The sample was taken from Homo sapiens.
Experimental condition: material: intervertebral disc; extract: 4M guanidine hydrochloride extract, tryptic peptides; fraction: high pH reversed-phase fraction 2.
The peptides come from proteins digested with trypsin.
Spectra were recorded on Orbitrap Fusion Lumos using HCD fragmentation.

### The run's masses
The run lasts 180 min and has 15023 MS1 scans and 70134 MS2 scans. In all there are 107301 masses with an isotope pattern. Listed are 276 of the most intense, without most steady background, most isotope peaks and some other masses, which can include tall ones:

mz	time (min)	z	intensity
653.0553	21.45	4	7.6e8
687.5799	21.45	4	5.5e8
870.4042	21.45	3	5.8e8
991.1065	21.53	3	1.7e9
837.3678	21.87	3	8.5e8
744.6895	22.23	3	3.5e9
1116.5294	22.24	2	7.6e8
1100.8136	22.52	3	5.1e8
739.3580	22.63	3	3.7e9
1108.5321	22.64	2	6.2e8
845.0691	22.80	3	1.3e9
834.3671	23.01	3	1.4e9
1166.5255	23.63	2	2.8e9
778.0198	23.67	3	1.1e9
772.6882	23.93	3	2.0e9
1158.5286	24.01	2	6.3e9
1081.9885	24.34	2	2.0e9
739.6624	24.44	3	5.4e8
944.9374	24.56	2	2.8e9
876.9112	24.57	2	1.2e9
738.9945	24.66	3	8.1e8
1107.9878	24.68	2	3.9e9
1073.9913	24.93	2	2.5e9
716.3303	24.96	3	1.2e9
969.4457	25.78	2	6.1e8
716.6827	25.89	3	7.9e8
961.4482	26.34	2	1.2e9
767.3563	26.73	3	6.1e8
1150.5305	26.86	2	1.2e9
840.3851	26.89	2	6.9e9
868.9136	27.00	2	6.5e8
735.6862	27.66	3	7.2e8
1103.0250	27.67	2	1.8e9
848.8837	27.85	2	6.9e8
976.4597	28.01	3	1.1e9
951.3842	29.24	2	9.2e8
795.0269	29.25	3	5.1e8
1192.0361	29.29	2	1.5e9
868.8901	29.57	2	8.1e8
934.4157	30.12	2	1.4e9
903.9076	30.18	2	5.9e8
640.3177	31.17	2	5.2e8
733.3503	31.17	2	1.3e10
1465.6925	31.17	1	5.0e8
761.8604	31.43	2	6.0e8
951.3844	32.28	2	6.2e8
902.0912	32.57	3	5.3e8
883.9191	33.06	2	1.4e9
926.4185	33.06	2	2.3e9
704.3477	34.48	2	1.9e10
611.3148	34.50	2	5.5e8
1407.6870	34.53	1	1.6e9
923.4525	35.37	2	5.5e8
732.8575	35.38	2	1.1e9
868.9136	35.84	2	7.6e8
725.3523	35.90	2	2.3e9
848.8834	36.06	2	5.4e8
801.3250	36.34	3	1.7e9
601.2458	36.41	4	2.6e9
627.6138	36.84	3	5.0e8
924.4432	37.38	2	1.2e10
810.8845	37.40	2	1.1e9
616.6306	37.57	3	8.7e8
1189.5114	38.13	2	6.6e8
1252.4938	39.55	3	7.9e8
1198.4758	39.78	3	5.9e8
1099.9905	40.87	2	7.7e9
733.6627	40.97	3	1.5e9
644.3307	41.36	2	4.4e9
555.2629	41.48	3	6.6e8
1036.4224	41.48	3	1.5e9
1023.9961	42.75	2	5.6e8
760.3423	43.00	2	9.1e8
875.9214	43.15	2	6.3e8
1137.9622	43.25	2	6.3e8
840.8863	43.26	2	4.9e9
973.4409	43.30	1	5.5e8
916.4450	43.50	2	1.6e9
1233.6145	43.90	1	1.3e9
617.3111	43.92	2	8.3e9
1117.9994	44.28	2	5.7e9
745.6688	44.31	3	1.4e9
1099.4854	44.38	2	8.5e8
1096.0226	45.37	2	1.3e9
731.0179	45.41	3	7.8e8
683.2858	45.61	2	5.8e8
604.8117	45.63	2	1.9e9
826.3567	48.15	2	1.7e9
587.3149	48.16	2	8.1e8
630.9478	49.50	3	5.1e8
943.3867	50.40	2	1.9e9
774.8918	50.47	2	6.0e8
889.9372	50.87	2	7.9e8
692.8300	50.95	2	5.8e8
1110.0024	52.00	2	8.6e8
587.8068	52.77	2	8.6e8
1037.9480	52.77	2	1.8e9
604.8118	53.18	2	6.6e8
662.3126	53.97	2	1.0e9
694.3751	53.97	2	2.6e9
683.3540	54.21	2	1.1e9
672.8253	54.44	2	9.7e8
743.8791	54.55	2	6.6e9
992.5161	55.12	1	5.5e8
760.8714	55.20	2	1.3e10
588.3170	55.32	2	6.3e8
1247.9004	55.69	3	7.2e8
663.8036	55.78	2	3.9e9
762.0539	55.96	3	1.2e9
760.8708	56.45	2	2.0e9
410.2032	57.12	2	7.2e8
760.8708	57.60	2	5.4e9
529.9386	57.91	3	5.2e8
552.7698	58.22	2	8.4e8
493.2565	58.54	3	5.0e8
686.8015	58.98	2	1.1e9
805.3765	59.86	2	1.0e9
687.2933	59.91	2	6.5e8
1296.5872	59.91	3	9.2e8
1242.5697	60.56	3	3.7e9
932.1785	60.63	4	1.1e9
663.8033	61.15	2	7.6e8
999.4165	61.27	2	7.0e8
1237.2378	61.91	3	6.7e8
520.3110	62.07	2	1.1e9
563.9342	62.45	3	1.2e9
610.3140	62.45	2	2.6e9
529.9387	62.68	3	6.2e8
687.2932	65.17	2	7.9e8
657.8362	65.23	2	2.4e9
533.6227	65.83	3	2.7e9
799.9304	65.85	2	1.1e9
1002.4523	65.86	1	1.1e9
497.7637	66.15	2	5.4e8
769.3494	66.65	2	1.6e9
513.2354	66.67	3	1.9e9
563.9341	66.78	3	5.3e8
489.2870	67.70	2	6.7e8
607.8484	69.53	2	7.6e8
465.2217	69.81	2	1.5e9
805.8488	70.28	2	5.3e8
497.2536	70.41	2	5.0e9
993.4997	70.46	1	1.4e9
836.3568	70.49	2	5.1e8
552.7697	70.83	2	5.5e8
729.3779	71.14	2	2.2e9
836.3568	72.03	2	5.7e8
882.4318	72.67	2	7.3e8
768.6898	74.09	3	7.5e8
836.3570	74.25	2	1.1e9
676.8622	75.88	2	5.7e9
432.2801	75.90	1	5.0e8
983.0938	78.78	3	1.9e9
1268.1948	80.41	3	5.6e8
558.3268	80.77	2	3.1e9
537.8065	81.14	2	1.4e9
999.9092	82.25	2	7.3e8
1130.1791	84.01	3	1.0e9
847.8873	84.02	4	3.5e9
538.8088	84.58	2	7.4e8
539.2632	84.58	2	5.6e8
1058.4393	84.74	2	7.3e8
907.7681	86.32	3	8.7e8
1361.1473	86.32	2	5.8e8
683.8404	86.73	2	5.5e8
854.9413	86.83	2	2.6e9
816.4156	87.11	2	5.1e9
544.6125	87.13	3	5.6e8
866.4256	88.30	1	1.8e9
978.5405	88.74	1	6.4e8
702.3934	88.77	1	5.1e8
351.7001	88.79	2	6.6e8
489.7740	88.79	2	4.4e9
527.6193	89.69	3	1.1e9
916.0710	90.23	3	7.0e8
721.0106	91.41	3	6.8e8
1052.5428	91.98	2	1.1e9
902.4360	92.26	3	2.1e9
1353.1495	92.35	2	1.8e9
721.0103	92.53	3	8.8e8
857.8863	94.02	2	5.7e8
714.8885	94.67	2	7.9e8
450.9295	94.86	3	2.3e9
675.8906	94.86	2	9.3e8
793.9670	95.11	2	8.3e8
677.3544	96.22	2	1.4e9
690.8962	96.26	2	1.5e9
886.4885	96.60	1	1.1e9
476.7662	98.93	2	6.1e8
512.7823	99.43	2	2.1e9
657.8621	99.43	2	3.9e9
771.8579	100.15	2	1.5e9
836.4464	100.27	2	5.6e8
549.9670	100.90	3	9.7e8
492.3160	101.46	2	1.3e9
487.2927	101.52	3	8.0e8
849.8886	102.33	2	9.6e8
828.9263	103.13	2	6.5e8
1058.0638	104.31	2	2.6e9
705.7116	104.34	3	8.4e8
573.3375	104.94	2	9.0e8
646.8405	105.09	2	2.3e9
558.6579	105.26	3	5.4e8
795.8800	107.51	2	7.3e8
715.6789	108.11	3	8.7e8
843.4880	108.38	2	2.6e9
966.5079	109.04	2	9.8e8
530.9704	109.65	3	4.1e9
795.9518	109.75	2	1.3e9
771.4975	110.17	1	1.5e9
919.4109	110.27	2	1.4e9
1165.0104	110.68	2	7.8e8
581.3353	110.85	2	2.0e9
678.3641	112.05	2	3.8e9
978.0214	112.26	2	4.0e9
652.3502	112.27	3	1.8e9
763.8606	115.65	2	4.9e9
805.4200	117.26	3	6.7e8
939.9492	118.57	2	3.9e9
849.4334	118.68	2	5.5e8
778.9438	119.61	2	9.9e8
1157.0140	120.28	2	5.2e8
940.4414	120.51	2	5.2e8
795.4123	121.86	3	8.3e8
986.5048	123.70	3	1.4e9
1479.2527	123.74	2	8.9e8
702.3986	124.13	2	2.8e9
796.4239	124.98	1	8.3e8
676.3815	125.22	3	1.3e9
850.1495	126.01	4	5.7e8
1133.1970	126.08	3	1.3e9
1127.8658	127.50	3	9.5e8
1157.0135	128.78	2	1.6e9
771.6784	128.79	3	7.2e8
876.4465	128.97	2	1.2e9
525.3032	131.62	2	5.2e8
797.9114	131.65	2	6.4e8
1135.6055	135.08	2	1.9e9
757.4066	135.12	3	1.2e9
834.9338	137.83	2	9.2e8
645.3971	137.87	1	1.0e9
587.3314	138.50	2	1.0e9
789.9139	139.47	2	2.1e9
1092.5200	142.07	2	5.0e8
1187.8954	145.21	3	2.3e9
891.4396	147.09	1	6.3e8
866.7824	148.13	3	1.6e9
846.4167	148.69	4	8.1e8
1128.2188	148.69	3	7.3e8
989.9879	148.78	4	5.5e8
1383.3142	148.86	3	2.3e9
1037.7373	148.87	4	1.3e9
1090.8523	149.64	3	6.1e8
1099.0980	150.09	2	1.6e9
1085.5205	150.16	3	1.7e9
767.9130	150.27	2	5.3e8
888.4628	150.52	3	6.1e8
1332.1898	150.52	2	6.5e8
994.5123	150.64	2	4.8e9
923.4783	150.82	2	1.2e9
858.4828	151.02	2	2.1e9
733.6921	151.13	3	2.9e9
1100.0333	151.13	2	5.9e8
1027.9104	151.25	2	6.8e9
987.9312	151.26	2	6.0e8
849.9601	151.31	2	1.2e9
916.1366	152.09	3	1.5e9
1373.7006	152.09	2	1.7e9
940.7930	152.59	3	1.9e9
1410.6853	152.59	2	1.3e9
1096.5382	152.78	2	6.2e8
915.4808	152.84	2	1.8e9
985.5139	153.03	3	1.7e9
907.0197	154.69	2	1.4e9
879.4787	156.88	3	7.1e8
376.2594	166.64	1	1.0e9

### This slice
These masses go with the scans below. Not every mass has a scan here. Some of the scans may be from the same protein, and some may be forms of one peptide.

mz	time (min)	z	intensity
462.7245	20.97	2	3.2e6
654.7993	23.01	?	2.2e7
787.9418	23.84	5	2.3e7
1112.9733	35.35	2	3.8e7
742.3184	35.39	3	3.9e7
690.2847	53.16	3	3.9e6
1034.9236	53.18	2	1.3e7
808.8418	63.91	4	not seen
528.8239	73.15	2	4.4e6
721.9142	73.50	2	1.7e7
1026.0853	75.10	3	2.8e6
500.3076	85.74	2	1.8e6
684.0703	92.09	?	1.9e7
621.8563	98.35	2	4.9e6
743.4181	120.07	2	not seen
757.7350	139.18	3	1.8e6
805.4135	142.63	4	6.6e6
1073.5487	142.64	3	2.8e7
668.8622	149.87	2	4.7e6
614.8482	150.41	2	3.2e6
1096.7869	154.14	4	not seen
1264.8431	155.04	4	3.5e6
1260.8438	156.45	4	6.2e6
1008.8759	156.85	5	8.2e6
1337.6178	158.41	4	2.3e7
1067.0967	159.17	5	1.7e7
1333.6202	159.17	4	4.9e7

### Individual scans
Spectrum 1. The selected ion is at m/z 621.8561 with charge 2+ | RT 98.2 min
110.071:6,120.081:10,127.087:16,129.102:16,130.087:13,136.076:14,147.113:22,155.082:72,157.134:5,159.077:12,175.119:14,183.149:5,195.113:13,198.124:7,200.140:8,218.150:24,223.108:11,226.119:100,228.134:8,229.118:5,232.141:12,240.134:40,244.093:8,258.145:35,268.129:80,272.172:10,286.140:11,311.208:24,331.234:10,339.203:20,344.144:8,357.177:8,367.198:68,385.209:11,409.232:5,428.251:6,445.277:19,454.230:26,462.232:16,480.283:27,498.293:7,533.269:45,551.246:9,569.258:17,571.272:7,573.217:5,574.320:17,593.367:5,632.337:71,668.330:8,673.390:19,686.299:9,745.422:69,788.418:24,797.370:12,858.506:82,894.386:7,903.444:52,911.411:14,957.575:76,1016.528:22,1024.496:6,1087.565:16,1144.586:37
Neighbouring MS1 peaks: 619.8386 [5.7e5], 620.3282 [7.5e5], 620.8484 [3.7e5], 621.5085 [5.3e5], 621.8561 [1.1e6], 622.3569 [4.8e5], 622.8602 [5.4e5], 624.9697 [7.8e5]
Fragment ions: a_1 159.077; y_1 175.119; y_2 232.141; a_2 258.145; b_2-H2O 268.129; b_2 286.140; b_3-H2O 367.198; b_3 385.209; y_4 462.232; b_4-H2O 480.283; b_4 498.293; y_5 533.269; b_5-H2O 593.367; y_6 632.337; y_7 745.422; y_8 858.506; y_9 957.575
ID: E[Carbamidomethyl]VVLLVATEGR
Match confidence: 35%
Close rivals: [Carbamidomethyl]-EVVLLVATEGR [5%]
The peaks do not settle the modification site.

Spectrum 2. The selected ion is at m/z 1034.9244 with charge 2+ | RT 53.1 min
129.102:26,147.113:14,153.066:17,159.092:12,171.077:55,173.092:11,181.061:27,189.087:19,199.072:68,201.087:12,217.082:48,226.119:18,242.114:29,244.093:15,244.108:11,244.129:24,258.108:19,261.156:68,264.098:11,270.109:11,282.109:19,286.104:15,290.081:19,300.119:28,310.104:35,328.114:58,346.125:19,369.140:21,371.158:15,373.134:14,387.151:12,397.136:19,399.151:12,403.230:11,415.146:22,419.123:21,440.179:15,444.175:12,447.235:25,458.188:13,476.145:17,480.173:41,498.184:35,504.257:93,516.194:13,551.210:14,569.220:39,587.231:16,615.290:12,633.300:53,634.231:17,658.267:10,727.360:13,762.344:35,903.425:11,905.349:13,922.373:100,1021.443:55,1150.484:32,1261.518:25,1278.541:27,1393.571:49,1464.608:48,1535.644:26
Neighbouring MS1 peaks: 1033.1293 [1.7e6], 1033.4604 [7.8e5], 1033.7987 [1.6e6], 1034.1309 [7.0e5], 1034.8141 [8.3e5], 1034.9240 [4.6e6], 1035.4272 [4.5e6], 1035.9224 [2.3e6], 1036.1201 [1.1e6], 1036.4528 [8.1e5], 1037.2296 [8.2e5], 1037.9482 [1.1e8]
Fragment ions: y_1-H2O 129.102; y_1 147.113; immonium W 159.092; TA internal 173.092; a_2 189.087; b_2-H2O 199.072; b_2 217.082; DQ internal 244.093; GW internal 244.108; y_2-NH3 244.129; QE internal 258.108; y_2 261.156; C[Carbamidomethyl]E internal 290.081; b_3-H2O 328.114; b_3 346.125; DQE internal 373.134; b_4-H2O 415.146; C[Carbamidomethyl]EE internal 419.123; ADQE internal 444.175; y_3 447.235; C[Carbamidomethyl]EEG internal 476.145; y_4 504.257; b_5-H2O 516.194; b_6-H2O 587.231; y_5-H2O 615.290; y_5 633.300; b_7-H2O 658.267; y_6 762.344; y_7-NH3 905.349; y_7 922.373; y_8 1021.443; y_9 1150.484; y_10-NH3 1261.518; y_10 1278.541; y_11 1393.571; y_12 1464.608; y_13 1535.644
ID: ESESTAADQEVC[Carbamidomethyl]EEGWNK
Match confidence: 99%

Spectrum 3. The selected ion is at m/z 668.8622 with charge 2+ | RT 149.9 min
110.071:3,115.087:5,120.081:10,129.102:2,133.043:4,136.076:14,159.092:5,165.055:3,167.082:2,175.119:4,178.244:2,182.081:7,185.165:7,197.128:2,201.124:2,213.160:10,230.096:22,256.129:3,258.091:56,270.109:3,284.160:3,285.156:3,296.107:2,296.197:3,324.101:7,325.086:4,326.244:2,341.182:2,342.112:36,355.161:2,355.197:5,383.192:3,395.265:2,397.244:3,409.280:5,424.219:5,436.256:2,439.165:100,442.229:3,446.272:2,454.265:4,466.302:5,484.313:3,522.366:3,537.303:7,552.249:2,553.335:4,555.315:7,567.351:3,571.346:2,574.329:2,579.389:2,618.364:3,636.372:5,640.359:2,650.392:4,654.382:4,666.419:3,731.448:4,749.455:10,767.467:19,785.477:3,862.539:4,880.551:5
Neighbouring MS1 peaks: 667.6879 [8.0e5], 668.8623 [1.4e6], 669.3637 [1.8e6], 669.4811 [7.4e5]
Fragment ions: immonium C(cam) 133.043; immonium Y 136.076; y_1 182.081; a_2 185.165; SL internal 201.124; b_2 213.160; PC[Carbamidomethyl]-CO internal 230.096; PC[Carbamidomethyl] internal 258.091; y_2-H2O 324.101; b_3 326.244; y_2 342.112; y_3 439.165; b_5-H2O 466.302; b_5 484.313; y_4 552.249; b_6-H2O 553.335; b_6 571.346; b_7-H2O 666.419; b_8-H2O 767.467; b_8 785.477; b_9-H2O 880.551
ID: VLLGTSLTIPC[Carbamidomethyl]Y
Match confidence: 99%

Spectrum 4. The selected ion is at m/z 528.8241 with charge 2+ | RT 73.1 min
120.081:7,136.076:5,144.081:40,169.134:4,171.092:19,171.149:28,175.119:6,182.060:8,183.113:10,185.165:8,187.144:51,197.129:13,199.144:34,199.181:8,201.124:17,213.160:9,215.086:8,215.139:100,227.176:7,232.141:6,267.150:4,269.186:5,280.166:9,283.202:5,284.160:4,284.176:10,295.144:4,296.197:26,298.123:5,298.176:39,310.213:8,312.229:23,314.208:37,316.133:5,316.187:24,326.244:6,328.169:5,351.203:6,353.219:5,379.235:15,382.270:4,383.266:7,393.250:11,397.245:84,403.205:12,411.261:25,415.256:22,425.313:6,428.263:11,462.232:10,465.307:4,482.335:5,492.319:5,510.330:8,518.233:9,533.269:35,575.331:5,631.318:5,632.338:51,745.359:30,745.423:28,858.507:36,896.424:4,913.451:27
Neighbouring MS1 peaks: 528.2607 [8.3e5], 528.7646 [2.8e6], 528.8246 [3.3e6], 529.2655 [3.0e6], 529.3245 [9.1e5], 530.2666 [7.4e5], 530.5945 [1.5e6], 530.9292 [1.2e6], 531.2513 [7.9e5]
Fragment ions: a_2 171.149; y_1 175.119; b_2 199.144; y_2 232.141; b_3 312.229; VLL internal 326.244; b_4 425.313; y_4 462.232; y_5 533.269; y_6 632.338; y_7 745.423; y_8 858.507
ID: VVLLVATEGR
Match confidence: 99%

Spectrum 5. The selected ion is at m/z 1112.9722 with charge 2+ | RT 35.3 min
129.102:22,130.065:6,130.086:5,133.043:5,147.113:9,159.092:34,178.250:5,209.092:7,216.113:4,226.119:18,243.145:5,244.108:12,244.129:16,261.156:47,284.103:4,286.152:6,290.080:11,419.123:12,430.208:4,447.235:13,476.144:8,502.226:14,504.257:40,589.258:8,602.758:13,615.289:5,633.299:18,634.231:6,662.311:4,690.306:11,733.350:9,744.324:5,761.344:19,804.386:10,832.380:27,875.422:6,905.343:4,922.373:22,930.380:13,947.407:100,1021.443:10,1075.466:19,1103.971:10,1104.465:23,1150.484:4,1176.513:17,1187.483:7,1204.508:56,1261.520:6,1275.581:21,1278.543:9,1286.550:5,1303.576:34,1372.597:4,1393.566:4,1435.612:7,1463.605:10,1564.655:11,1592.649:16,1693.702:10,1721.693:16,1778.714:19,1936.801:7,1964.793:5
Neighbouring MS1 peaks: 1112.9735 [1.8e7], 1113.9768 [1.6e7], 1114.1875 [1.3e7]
Relative to scan 2, this peptide measures about 156.10 Da heavier. The peaks in common include scan 2's y_3, y_4, y_5, y_7, y_8, y_9, y_10 and y_11. Shifted by that mass: scan 2's b_3 to 502.226 (b_4 here).
Fragment ions: y_1-H2O 129.102; y_1-NH3 130.086; immonium C(cam) 133.043; y_1 147.113; immonium W 159.092; GW-CO internal 216.113; y_2-H2O 243.145; GW internal 244.108; y_2-NH3 244.129; y_2 261.156; b_2 286.152; C[Carbamidomethyl]E internal 290.080; C[Carbamidomethyl]EE internal 419.123; y_3-NH3 430.208; y_3 447.235; C[Carbamidomethyl]EEG internal 476.144; b_4 502.226; y_4 504.257; b_5 589.258; b_11++ 602.758; y_5-H2O 615.289; y_5 633.299; a_6 662.311; b_6 690.306; a_7 733.350; b_7 761.344; a_8 804.386; b_8 832.380; y_7-NH3 905.343; y_7 922.373; b_9-NH3 930.380; b_9 947.407; y_8 1021.443; b_10 1075.466; precursor-H2O++ 1103.971; precursor-NH3++ 1104.465; y_9 1150.484; a_11 1176.513; b_11-NH3 1187.483; b_11 1204.508; y_10-NH3 1261.520; a_12 1275.581; y_10 1278.543; b_12-NH3 1286.550; b_12 1303.576; y_11 1393.566; a_13 1435.612; b_13 1463.605; a_14 1564.655; b_14 1592.649; a_15 1693.702; b_15 1721.693; b_16 1778.714; a_17 1936.801; b_17 1964.793
ID: RESESTAADQEVC[Carbamidomethyl]EEGWNK
Match confidence: 99%

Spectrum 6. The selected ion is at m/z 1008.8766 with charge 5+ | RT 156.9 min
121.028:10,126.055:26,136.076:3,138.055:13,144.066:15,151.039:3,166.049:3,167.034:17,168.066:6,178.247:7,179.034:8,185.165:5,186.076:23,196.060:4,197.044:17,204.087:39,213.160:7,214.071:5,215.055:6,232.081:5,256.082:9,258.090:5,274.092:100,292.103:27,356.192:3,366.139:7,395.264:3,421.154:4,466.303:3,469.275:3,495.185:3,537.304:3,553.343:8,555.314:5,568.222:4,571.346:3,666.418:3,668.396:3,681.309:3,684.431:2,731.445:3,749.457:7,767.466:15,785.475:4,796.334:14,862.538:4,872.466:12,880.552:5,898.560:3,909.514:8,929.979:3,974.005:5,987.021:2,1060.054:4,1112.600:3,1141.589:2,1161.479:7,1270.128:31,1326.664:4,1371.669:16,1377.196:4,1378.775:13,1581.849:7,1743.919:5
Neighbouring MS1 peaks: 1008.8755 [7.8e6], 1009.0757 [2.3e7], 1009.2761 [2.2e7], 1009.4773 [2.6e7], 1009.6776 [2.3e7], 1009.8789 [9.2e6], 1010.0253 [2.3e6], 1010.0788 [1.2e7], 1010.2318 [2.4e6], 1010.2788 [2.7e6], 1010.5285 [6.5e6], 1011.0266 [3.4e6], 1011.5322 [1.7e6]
Fragment ions: none
ID: none found

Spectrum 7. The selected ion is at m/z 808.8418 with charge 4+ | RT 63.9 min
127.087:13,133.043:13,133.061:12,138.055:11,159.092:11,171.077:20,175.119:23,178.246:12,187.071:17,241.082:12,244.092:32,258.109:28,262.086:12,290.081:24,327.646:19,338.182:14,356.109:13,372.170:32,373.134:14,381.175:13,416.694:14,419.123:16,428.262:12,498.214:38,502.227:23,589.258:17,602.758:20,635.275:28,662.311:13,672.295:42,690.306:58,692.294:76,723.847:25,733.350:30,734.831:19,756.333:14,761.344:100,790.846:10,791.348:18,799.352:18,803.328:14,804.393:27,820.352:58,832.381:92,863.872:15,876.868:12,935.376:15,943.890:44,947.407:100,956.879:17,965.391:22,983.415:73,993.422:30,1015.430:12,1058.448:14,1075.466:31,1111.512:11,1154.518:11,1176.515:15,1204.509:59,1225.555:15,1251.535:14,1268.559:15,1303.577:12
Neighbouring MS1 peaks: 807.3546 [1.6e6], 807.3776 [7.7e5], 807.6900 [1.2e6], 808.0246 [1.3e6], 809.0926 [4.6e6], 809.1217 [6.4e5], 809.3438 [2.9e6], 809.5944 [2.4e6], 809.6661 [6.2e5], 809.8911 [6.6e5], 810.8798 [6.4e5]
Relative to scan 5, the neutral mass is about 1007.41 Da heavier. Recurring here: scan 5's b_6, b_7, b_8, b_9, b_10, b_11, b_11++ and b_12. Shifted by that mass: scan 5's y_1 to 1154.518 (y_8 here), y_2 to 1268.559 (y_9 here).
Fragment ions: immonium C(cam) 133.043; immonium W 159.092; y_1 175.119; AD internal 187.071; DQ internal 244.092; QE internal 258.109; C[Carbamidomethyl]E-CO internal 262.086; C[Carbamidomethyl]E internal 290.081; y_2 338.182; b_7-H2O++ 372.170; DQE internal 373.134; b_7++ 381.175; b_8++ 416.694; C[Carbamidomethyl]EE internal 419.123; y_3 498.214; b_4 502.227; b_5 589.258; b_11++ 602.758; y_4 635.275; a_6 662.311; b_6-H2O 672.295; b_6 690.306; y_5 692.294; a_7 733.350; y_11++ 756.333; b_7 761.344; y_6-NH3 803.328; y_6 820.352; b_8 832.381; y_13-NH3++ 876.868; b_9 947.407; y_14-NH3++ 956.879; y_14++ 965.391; y_7 983.415; b_10-NH3 1058.448; b_10 1075.466; y_8 1154.518; a_11 1176.515; b_11 1204.509; y_9-NH3 1251.535; y_9 1268.559; b_12 1303.577
ID: RESESTAADQEVC[Carbamidomethyl]EEGWNK[Carbamyl]YQGHC[Carbamidomethyl]YR
Match confidence: 90%

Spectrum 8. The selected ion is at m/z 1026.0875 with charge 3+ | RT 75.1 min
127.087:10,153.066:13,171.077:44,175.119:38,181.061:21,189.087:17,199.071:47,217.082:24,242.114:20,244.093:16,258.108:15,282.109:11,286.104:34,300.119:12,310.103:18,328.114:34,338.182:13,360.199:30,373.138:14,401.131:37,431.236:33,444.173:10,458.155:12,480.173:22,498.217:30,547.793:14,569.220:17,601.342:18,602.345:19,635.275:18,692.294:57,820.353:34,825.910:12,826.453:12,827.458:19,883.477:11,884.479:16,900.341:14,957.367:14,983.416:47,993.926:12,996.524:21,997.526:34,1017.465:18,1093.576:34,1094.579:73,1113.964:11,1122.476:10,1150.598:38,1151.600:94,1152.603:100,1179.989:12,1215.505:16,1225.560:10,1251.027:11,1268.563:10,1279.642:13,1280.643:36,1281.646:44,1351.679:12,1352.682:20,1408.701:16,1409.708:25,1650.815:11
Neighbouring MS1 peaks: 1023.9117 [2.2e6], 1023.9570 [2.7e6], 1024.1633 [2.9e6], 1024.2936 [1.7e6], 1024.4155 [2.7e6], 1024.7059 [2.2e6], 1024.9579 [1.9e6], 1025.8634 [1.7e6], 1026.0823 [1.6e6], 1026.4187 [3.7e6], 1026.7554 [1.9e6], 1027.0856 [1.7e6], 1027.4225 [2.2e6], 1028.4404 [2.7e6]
Fragment ions: y_1 175.119; a_2 189.087; b_2-H2O 199.071; b_2 217.082; AAD internal 258.108; b_3-H2O 328.114; y_2 338.182; DQE internal 373.138; ADQE internal 444.173; y_3 498.217; y_4 635.275; y_5 692.294; y_6 820.353; y_7 983.416; y_9 1268.563
ID: ESESTAADQEVC[Carbamidomethyl]EEGWNK[Carbamyl]YQGHC[Carbamidomethyl]YR
Match confidence: 30%

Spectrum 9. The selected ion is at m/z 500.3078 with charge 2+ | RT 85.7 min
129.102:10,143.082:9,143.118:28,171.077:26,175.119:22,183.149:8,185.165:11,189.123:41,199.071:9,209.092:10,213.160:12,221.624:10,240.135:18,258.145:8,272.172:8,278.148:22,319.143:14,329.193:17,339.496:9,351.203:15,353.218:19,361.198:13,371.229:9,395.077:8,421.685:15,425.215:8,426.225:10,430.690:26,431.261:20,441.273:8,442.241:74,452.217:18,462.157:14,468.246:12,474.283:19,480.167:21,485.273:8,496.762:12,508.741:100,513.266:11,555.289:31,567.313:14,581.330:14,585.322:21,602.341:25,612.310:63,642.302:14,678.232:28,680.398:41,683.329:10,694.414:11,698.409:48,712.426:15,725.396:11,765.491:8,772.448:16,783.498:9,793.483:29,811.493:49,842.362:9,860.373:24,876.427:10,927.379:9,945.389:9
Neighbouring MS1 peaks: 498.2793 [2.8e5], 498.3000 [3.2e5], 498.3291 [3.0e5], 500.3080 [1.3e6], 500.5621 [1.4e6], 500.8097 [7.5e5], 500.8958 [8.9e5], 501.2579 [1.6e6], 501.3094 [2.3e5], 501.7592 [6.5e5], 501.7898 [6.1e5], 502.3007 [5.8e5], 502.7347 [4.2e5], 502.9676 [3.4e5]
Fragment ions: y_2 189.123; b_2-H2O 240.135; b_2 258.145; EVVL internal 441.273; b_4-H2O 468.246; b_5-H2O 567.313; b_5 585.322; b_6-H2O 680.398; b_6 698.409; a_7 783.498; b_7-H2O 793.483; b_7 811.493
ID: EKEVVLLVA
Match confidence: 98%

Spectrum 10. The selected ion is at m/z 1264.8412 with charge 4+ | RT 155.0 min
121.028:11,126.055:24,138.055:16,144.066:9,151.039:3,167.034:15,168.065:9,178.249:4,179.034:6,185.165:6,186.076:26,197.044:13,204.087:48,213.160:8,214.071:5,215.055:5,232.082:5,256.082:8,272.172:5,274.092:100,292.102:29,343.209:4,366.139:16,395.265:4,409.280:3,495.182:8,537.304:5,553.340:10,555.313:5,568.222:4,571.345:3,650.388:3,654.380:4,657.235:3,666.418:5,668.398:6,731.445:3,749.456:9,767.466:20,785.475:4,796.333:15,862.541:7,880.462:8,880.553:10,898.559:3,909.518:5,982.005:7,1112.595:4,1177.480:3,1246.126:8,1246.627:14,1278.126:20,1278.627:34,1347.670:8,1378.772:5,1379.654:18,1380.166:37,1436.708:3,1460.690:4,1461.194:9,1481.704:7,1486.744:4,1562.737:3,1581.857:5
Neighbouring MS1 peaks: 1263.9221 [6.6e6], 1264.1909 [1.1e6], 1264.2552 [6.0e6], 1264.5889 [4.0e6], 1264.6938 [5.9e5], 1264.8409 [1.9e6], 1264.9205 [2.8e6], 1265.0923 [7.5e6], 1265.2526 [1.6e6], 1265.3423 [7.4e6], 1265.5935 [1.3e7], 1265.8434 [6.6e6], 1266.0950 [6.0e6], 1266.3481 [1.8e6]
Fragment ions: none
ID: no reliable match

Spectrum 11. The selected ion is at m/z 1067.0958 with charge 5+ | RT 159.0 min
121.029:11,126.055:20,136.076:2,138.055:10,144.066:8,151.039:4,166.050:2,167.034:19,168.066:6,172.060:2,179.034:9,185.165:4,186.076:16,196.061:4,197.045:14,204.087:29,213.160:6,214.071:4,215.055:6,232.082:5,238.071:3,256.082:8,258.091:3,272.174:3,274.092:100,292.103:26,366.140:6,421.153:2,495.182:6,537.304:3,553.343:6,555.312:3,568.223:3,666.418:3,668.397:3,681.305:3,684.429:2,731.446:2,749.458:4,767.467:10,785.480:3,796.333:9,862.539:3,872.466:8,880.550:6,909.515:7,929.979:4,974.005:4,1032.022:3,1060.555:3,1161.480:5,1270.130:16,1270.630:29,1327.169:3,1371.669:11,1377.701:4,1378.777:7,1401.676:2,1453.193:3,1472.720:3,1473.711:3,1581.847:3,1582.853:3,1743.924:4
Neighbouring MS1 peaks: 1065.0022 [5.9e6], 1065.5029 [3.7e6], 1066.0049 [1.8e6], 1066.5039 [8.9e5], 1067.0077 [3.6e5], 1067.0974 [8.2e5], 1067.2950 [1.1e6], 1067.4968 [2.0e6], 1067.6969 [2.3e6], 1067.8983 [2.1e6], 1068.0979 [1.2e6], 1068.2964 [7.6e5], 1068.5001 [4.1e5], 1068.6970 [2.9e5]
Fragment ions: none
ID: no confident match

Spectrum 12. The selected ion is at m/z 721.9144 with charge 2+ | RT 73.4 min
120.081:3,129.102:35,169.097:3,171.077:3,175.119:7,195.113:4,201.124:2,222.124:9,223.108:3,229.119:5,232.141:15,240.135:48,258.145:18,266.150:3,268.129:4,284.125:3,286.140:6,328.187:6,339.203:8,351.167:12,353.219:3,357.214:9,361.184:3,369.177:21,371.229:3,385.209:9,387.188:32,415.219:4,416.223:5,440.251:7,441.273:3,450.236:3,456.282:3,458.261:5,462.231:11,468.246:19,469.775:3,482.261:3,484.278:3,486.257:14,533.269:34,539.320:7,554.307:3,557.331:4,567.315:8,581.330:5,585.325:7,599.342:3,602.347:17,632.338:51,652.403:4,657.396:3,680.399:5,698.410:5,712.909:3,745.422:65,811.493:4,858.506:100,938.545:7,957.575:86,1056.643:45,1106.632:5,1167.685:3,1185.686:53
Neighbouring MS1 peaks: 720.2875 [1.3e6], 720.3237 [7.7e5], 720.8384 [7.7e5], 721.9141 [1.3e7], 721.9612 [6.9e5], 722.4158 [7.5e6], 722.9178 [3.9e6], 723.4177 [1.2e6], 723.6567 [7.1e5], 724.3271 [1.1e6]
Compared with scan 4, the neutral mass is about 386.18 Da heavier. Recurring here: that scan's y_1, y_2, y_4, y_5, y_6, y_7 and y_8. Shifted by that mass: that scan's b_2 to 585.325 (b_5 here), b_3 to 698.410 (b_6 here), b_4 to 811.493 (b_7 here).
Fragment ions: y_1 175.119; EV-CO internal 201.124; EV internal 229.119; y_2 232.141; b_2-H2O 240.135; b_2 258.145; EVV internal 328.187; KEV-H2O internal 339.203; KEV internal 357.214; y_3 361.184; b_3-H2O 369.177; b_3 387.188; EVVL internal 441.273; KEVV internal 456.282; a_4 458.261; y_4 462.231; b_4-H2O 468.246; b_4 486.257; y_5 533.269; a_5 557.331; b_5-H2O 567.315; b_5 585.325; y_6 632.338; y_12++ 657.396; b_6-H2O 680.399; b_6 698.410; precursor-H2O++ 712.909; y_7 745.422; b_7 811.493; y_8 858.506; y_9 957.575; y_10 1056.643; y_11-H2O 1167.685; y_11 1185.686
ID: EKEVVLLVATEGR
Match confidence: 99%

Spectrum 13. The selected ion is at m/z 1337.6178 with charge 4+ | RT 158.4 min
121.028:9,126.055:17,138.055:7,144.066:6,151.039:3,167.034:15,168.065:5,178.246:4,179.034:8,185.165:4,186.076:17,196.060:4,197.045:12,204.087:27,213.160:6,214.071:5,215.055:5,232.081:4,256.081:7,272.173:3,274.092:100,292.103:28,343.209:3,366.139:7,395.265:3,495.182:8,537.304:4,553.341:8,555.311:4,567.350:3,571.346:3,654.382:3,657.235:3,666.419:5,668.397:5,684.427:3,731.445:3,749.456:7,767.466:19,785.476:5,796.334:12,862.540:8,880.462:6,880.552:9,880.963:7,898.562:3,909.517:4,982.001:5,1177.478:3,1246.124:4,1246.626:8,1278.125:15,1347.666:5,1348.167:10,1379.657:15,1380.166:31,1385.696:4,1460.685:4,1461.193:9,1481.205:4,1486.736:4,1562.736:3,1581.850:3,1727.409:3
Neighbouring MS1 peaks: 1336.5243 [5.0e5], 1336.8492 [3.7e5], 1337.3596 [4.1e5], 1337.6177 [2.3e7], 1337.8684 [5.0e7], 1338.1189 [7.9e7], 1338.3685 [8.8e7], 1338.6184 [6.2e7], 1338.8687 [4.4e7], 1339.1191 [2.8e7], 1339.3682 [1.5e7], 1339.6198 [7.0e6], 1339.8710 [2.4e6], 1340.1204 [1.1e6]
Fragment ions: none
ID: none found

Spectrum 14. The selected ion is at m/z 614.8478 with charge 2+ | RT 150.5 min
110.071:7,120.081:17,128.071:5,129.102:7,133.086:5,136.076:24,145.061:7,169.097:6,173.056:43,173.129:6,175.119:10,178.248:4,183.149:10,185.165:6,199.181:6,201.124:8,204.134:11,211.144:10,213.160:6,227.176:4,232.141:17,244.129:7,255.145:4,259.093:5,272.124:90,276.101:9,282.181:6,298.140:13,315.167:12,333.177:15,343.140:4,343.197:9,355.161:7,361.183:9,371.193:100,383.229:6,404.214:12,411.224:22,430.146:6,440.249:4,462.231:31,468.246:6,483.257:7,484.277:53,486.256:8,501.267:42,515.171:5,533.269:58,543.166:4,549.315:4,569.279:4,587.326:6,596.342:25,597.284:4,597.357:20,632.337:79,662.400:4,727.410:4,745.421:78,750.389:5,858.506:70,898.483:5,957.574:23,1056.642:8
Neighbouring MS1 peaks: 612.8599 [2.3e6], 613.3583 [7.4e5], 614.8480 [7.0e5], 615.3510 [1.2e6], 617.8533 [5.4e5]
Against scan 4, this peptide measures about 172.05 Da heavier. Recurring here: scan 4's y_1, y_2, y_4, y_5, y_6, y_7 and y_8. Shifted by that mass: scan 4's b_2 to 371.193 (b_3 here), b_3 to 484.277 (b_4 here), b_4 to 597.357 (b_5 here).
Fragment ions: a_1 145.061; b_1 173.056; y_1 175.119; VL-CO internal 185.165; LL-CO internal 199.181; VL internal 213.160; LL internal 227.176; y_2 232.141; a_2 244.129; b_2 272.124; a_3 343.197; y_3 361.183; b_3 371.193; y_4 462.231; b_4 484.277; y_5 533.269; b_5 597.357; y_6 632.337; y_7-H2O 727.410; y_7 745.421; y_8 858.506; y_9 957.574; y_10 1056.642
ID: [Carbamyl]-EVVLLVATEGR
Match confidence: 90%

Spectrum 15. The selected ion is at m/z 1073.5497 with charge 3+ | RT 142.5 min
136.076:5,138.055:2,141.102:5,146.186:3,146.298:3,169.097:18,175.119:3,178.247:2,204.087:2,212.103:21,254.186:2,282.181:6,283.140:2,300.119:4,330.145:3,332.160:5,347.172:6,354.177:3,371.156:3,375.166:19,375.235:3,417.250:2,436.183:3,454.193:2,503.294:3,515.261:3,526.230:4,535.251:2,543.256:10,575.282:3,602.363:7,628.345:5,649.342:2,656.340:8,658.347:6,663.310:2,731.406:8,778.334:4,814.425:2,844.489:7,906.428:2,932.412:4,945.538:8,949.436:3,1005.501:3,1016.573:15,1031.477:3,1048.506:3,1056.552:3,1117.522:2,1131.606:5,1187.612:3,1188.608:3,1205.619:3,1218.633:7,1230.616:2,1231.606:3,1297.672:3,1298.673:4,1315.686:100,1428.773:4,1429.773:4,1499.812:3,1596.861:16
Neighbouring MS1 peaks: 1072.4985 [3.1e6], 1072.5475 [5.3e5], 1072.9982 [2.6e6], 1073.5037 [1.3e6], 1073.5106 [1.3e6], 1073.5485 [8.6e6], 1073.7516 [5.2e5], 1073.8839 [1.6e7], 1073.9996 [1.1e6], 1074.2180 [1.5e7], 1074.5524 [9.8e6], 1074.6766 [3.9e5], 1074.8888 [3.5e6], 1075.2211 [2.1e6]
Fragment ions: none
ID: none found

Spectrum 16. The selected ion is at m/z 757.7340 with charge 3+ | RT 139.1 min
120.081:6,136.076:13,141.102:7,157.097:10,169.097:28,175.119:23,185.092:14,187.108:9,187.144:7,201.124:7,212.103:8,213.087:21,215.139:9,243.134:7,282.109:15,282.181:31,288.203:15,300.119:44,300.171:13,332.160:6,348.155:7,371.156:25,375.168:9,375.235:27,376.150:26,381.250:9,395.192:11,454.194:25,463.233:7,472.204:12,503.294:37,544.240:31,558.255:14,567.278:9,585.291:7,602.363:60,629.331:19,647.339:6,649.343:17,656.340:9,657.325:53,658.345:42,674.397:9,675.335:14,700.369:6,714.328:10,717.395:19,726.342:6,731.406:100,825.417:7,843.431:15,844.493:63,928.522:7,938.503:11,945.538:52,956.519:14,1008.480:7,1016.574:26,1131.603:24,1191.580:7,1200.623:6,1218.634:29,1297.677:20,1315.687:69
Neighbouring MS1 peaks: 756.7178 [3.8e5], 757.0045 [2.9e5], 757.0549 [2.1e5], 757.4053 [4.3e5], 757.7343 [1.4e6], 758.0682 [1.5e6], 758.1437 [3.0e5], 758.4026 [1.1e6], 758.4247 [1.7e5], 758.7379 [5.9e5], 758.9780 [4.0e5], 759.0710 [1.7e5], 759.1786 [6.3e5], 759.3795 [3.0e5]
Fragment ions: immonium Y 136.076; PS-CO internal 157.097; b_2-H2O 169.097; y_1 175.119; PS internal 185.092; b_2 187.108; TL-CO internal 187.144; SL internal 201.124; PN[Deamidated] internal 213.087; TL internal 215.139; LE internal 243.134; PSD-H2O internal 282.109; b_3-H2O 282.181; y_2 288.203; PSD internal 300.119; YPA internal 332.160; PSDA internal 371.156; y_3 375.235; PN[Deamidated]Y internal 376.150; PSDAT internal 472.204; y_4 503.294; PN[Deamidated]YPA internal 544.240; PSDATL internal 585.291; y_5 602.363; a_6 647.339; y_12-H2O++ 649.343; b_6-H2O 657.325; y_12++ 658.345; b_6 675.335; y_6 731.406; b_8-H2O 825.417; b_8 843.431; y_7 844.493; b_9-H2O 938.503; y_8 945.538; y_9 1016.574; y_10 1131.603; y_11-H2O 1200.623; y_11 1218.634; y_12-H2O 1297.677; y_12 1315.687
ID: VSLPN[Deamidated]YPAIPSDATLEVQSLR
Match confidence: 95%

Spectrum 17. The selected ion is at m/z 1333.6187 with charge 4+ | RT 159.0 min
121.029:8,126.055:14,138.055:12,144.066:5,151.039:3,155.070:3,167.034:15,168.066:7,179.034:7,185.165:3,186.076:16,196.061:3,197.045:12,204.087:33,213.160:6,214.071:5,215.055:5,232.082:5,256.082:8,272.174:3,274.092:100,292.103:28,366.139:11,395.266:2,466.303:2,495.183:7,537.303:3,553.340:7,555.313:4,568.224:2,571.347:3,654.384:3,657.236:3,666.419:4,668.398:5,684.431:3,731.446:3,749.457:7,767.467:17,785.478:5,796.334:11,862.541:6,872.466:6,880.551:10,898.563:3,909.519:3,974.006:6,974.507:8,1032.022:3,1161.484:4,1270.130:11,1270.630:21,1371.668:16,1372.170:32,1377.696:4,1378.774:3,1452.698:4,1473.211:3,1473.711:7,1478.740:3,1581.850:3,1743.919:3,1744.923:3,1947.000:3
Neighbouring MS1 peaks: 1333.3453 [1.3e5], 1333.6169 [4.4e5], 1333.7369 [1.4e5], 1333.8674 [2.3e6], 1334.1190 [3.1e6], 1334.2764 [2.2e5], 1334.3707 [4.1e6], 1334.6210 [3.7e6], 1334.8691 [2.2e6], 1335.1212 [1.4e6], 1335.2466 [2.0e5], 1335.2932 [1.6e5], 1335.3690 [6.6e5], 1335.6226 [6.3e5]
Fragment ions: none
ID: unidentified

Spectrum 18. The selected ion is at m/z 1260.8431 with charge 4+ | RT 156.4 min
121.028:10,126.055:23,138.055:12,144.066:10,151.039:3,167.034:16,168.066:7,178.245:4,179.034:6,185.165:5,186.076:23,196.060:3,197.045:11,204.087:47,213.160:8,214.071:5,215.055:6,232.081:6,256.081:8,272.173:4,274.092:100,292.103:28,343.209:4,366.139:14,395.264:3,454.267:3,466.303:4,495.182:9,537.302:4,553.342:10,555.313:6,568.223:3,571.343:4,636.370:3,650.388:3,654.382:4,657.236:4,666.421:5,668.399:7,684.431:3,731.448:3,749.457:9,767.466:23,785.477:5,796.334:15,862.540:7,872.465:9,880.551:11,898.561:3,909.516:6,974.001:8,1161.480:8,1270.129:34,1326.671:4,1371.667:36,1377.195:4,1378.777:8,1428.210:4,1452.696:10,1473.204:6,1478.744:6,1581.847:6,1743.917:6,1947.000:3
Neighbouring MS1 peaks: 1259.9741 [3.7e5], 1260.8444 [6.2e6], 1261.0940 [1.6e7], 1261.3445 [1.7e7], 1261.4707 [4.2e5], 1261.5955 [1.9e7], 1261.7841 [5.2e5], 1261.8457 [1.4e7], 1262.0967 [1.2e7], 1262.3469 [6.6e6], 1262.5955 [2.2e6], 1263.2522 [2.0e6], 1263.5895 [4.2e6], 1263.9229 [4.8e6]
Fragment ions: none
ID: no confident match

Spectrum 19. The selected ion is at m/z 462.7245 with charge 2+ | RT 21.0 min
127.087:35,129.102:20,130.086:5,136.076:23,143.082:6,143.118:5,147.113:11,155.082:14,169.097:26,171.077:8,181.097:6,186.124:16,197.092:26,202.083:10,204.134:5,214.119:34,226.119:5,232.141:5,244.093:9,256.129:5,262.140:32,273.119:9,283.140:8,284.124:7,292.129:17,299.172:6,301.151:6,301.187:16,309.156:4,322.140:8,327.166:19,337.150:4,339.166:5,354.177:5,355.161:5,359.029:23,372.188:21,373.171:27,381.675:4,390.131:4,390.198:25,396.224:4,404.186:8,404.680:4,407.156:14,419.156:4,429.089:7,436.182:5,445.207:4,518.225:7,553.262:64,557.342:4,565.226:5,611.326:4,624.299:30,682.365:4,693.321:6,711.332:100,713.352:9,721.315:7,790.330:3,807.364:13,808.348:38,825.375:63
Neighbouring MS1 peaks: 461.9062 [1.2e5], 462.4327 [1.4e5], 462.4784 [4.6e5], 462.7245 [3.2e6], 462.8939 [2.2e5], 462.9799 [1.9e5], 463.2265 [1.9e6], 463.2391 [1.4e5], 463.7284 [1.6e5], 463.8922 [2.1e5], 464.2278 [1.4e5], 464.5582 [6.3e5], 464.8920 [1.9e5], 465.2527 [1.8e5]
Fragment ions: y_1-H2O 129.102; y_1-NH3 130.086; immonium Y 136.076; y_1 147.113; a_2 186.124; b_2-NH3 197.092; NS internal 202.083; b_2 214.119; QD internal 244.093; y_2 262.140; NSA internal 273.119; b_3-H2O 283.140; b_3-NH3 284.124; YQ internal 292.129; b_3 301.151; SAY internal 322.140; b_4-H2O 354.177; b_4-NH3 355.161; b_4 372.188; y_3-NH3 373.171; y_3 390.198; y_7-H2O++ 404.186; y_7-NH3++ 404.680; YQD internal 407.156; NSAY internal 436.182; b_5-NH3 518.225; y_4 553.262; y_5 624.299; y_6-H2O 693.321; y_6 711.332; y_7-H2O 807.364; y_7-NH3 808.348; y_7 825.375
ID: VNSAYQDK
Match confidence: 99%

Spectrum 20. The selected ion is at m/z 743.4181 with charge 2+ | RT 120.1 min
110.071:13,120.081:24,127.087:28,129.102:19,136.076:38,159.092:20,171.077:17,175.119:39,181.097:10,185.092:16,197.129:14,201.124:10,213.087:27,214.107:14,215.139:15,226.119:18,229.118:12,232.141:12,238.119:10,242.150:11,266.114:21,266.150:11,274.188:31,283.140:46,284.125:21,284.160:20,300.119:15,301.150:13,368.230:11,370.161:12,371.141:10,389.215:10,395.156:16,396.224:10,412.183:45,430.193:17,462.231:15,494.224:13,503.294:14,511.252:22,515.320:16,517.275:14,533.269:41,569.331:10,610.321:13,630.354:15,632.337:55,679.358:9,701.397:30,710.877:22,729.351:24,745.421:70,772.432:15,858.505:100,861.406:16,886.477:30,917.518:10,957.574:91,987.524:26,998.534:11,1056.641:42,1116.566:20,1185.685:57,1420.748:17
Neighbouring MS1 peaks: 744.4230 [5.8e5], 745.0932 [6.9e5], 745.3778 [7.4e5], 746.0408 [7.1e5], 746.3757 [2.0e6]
Relative to scan 12, this peptide measures about 43.01 Da heavier. The peaks in common include scan 12's y_4, y_5, y_6, y_7, y_8, y_9, y_10 and y_11. Moved by the same mass: scan 12's b_2 to 301.150, b_3 to 430.193.
Fragment ions: y_1 175.119; EV-CO internal 201.124; EV internal 229.118; y_2 232.141; b_2-H2O 283.140; b_2-NH3 284.125; b_2 301.150; b_3-H2O 412.183; b_3 430.193; y_4 462.231; b_4-H2O 511.252; y_5 533.269; b_5-H2O 610.321; y_6 632.337; y_7 745.421; y_8 858.505; y_9 957.574; y_10 1056.641; y_11 1185.685
ID: EK[Carbamyl]EVVLLVATEGR
Match confidence: 75%
Close rivals: [Carbamyl]-EKEVVLLVATEGR [15%]
The peaks do not settle the modification site.

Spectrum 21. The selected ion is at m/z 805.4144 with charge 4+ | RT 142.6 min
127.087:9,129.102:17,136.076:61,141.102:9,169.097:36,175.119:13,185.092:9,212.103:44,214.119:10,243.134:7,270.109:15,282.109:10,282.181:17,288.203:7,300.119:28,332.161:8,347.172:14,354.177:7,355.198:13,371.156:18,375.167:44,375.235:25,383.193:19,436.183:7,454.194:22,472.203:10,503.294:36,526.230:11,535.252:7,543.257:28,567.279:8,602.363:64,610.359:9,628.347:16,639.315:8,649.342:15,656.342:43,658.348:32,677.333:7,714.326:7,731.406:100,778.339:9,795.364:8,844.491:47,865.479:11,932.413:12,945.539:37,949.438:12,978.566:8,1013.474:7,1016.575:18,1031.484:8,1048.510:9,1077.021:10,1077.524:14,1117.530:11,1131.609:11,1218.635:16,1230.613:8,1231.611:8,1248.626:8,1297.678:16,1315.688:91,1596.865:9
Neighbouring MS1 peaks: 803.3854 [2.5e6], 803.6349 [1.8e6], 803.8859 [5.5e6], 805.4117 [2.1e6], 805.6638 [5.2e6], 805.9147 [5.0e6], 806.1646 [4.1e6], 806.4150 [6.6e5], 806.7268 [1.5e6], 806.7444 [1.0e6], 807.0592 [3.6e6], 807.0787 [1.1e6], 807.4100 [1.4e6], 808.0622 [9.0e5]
Compared with scan 16, the neutral mass is about 947.45 Da heavier. Recurring here: that scan's y_6, y_7, y_8, y_9, y_10, y_11, y_12 and y_12++.
Fragment ions: immonium Y 136.076; PA-CO internal 141.102; PA internal 169.097; y_1 175.119; PS internal 185.092; PN internal 212.103; b_2 214.119; LE internal 243.134; PSD-H2O internal 282.109; PAI internal 282.181; y_2 288.203; PSD internal 300.119; YPA internal 332.161; b_4-H2O 354.177; PSDA internal 371.156; PNY internal 375.167; y_3 375.235; NSAY internal 436.183; PSDAT internal 472.203; y_4 503.294; b_5 535.252; PNYPA internal 543.257; y_5 602.363; y_12-H2O++ 649.342; PNYPAI internal 656.342; y_12++ 658.348; y_6 731.406; b_7 778.339; y_7 844.491; b_8-NH3 932.413; y_8 945.539; b_8 949.438; y_9 1016.575; b_9-NH3 1031.484; b_9 1048.510; b_10-H2O 1117.530; y_10 1131.609; y_11 1218.635; b_11-H2O 1230.613; b_11-H2O M+1 1231.611; b_11 1248.626; y_12-H2O 1297.678; y_12 1315.688; y_15 1596.865
ID: VNSAYQDK[Carbamyl]VSLPNYPAIPSDATLEVQSLR
Match confidence: 90%

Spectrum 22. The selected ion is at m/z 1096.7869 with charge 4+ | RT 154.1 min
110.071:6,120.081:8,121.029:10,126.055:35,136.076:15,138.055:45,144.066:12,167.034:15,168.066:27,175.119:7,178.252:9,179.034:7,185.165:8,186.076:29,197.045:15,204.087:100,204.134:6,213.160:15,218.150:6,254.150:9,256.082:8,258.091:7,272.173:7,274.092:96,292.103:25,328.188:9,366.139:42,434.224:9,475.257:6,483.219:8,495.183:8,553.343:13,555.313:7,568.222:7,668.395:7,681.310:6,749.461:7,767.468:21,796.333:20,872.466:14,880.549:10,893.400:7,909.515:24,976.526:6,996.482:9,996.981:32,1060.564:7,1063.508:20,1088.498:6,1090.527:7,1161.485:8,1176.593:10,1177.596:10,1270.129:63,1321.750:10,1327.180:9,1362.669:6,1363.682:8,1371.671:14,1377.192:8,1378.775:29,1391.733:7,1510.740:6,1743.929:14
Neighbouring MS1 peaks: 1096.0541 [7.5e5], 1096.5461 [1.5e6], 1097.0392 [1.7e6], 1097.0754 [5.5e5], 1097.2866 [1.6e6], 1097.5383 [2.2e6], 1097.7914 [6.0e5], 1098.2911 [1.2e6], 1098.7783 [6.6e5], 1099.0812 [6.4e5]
Fragment ions: none
ID: no reliable match

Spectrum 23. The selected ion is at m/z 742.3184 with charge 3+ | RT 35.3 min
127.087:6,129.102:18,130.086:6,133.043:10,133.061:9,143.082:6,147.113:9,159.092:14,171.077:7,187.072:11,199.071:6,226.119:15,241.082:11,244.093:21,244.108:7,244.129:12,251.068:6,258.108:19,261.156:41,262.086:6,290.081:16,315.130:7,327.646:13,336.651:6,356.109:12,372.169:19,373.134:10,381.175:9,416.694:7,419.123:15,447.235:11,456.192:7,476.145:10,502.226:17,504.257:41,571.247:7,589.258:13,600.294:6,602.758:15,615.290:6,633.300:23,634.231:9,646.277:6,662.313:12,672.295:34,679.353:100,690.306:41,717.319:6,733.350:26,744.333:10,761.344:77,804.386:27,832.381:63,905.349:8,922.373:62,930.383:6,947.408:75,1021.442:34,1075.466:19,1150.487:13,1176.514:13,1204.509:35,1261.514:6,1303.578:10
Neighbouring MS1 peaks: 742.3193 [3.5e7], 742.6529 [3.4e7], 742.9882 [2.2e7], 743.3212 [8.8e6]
The same neutral mass as scan 5, at another charge and at about the same time. Recurring here: that scan's y_1, y_2, y_3, y_4, y_5, y_7, y_8 and y_9.
Fragment ions: y_1-H2O 129.102; y_1-NH3 130.086; immonium C(cam) 133.043; AA internal 143.082; y_1 147.113; immonium W 159.092; AD internal 187.072; DQ internal 244.093; GW internal 244.108; y_2-NH3 244.129; QE internal 258.108; y_2 261.156; C[Carbamidomethyl]E-CO internal 262.086; C[Carbamidomethyl]E internal 290.081; ADQ internal 315.130; b_6-H2O++ 336.651; b_7-H2O++ 372.169; DQE internal 373.134; b_7++ 381.175; b_8++ 416.694; C[Carbamidomethyl]EE internal 419.123; y_3 447.235; C[Carbamidomethyl]EEG internal 476.145; b_4 502.226; y_4 504.257; b_5-H2O 571.247; b_5 589.258; b_11++ 602.758; y_5-H2O 615.290; y_5 633.300; a_6 662.313; b_6-H2O 672.295; b_6 690.306; a_7 733.350; y_6-H2O 744.333; b_7 761.344; a_8 804.386; b_8 832.381; y_7-NH3 905.349; y_7 922.373; b_9-NH3 930.383; b_9 947.408; y_8 1021.442; b_10 1075.466; y_9 1150.487; a_11 1176.514; b_11 1204.509; y_10-NH3 1261.514; b_12 1303.578
ID: RESESTAADQEVC[Carbamidomethyl]EEGWNK
Match confidence: 99%

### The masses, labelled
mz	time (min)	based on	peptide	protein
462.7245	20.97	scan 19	VNSAYQDK	ACAN
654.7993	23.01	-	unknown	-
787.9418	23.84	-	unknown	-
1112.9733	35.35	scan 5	RESESTAADQEVC[Carbamidomethyl]EEGWNK	a variant or close relative of ACAN
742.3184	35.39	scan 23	RESESTAADQEVC[Carbamidomethyl]EEGWNK	a variant or close relative of ACAN
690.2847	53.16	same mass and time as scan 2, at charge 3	ESESTAADQEVC[Carbamidomethyl]EEGWNK	a variant or close relative of ACAN
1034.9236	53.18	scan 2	ESESTAADQEVC[Carbamidomethyl]EEGWNK	a variant or close relative of ACAN
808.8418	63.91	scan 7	RESESTAADQEVC[Carbamidomethyl]EEGWNK[Carbamyl]YQGHC[Carbamidomethyl]YR	a variant or close relative of ACAN
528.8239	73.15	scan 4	VVLLVATEGR	ACAN
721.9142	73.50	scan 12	EKEVVLLVATEGR	ACAN
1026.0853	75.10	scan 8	ESESTAADQEVC[Carbamidomethyl]EEGWNK[Carbamyl]YQGHC[Carbamidomethyl]YR (only a guess)	a variant or close relative of ACAN, if the peptide is right
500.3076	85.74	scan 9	EKEVVLLVA	ACAN
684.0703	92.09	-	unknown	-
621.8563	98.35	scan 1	E[Carbamidomethyl]VVLLVATEGR (only a guess)	ACAN, if the peptide is right
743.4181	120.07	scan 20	EK[Carbamyl]EVVLLVATEGR (site uncertain)	ACAN
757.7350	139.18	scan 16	VSLPN[Deamidated]YPAIPSDATLEVQSLR	ACAN
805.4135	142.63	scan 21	VNSAYQDK[Carbamyl]VSLPNYPAIPSDATLEVQSLR	ACAN
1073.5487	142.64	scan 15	unknown	-
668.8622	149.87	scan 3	VLLGTSLTIPC[Carbamidomethyl]Y	ACAN
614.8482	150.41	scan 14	[Carbamyl]-EVVLLVATEGR	ACAN
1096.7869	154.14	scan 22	unknown	-
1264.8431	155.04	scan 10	unknown	-
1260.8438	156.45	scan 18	unknown	-
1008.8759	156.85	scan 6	unknown	-
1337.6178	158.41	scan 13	unknown	-
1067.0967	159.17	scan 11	unknown	-
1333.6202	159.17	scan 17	unknown	-

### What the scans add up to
- Scans 2, 3, 4, 5, 7, 9, 12, 14, 16, 19, 20, 21 and 23: 11 peptides of Aggrecan core protein (ACAN, P16112) or of its close relatives. Scans 1 and 8 may belong here too.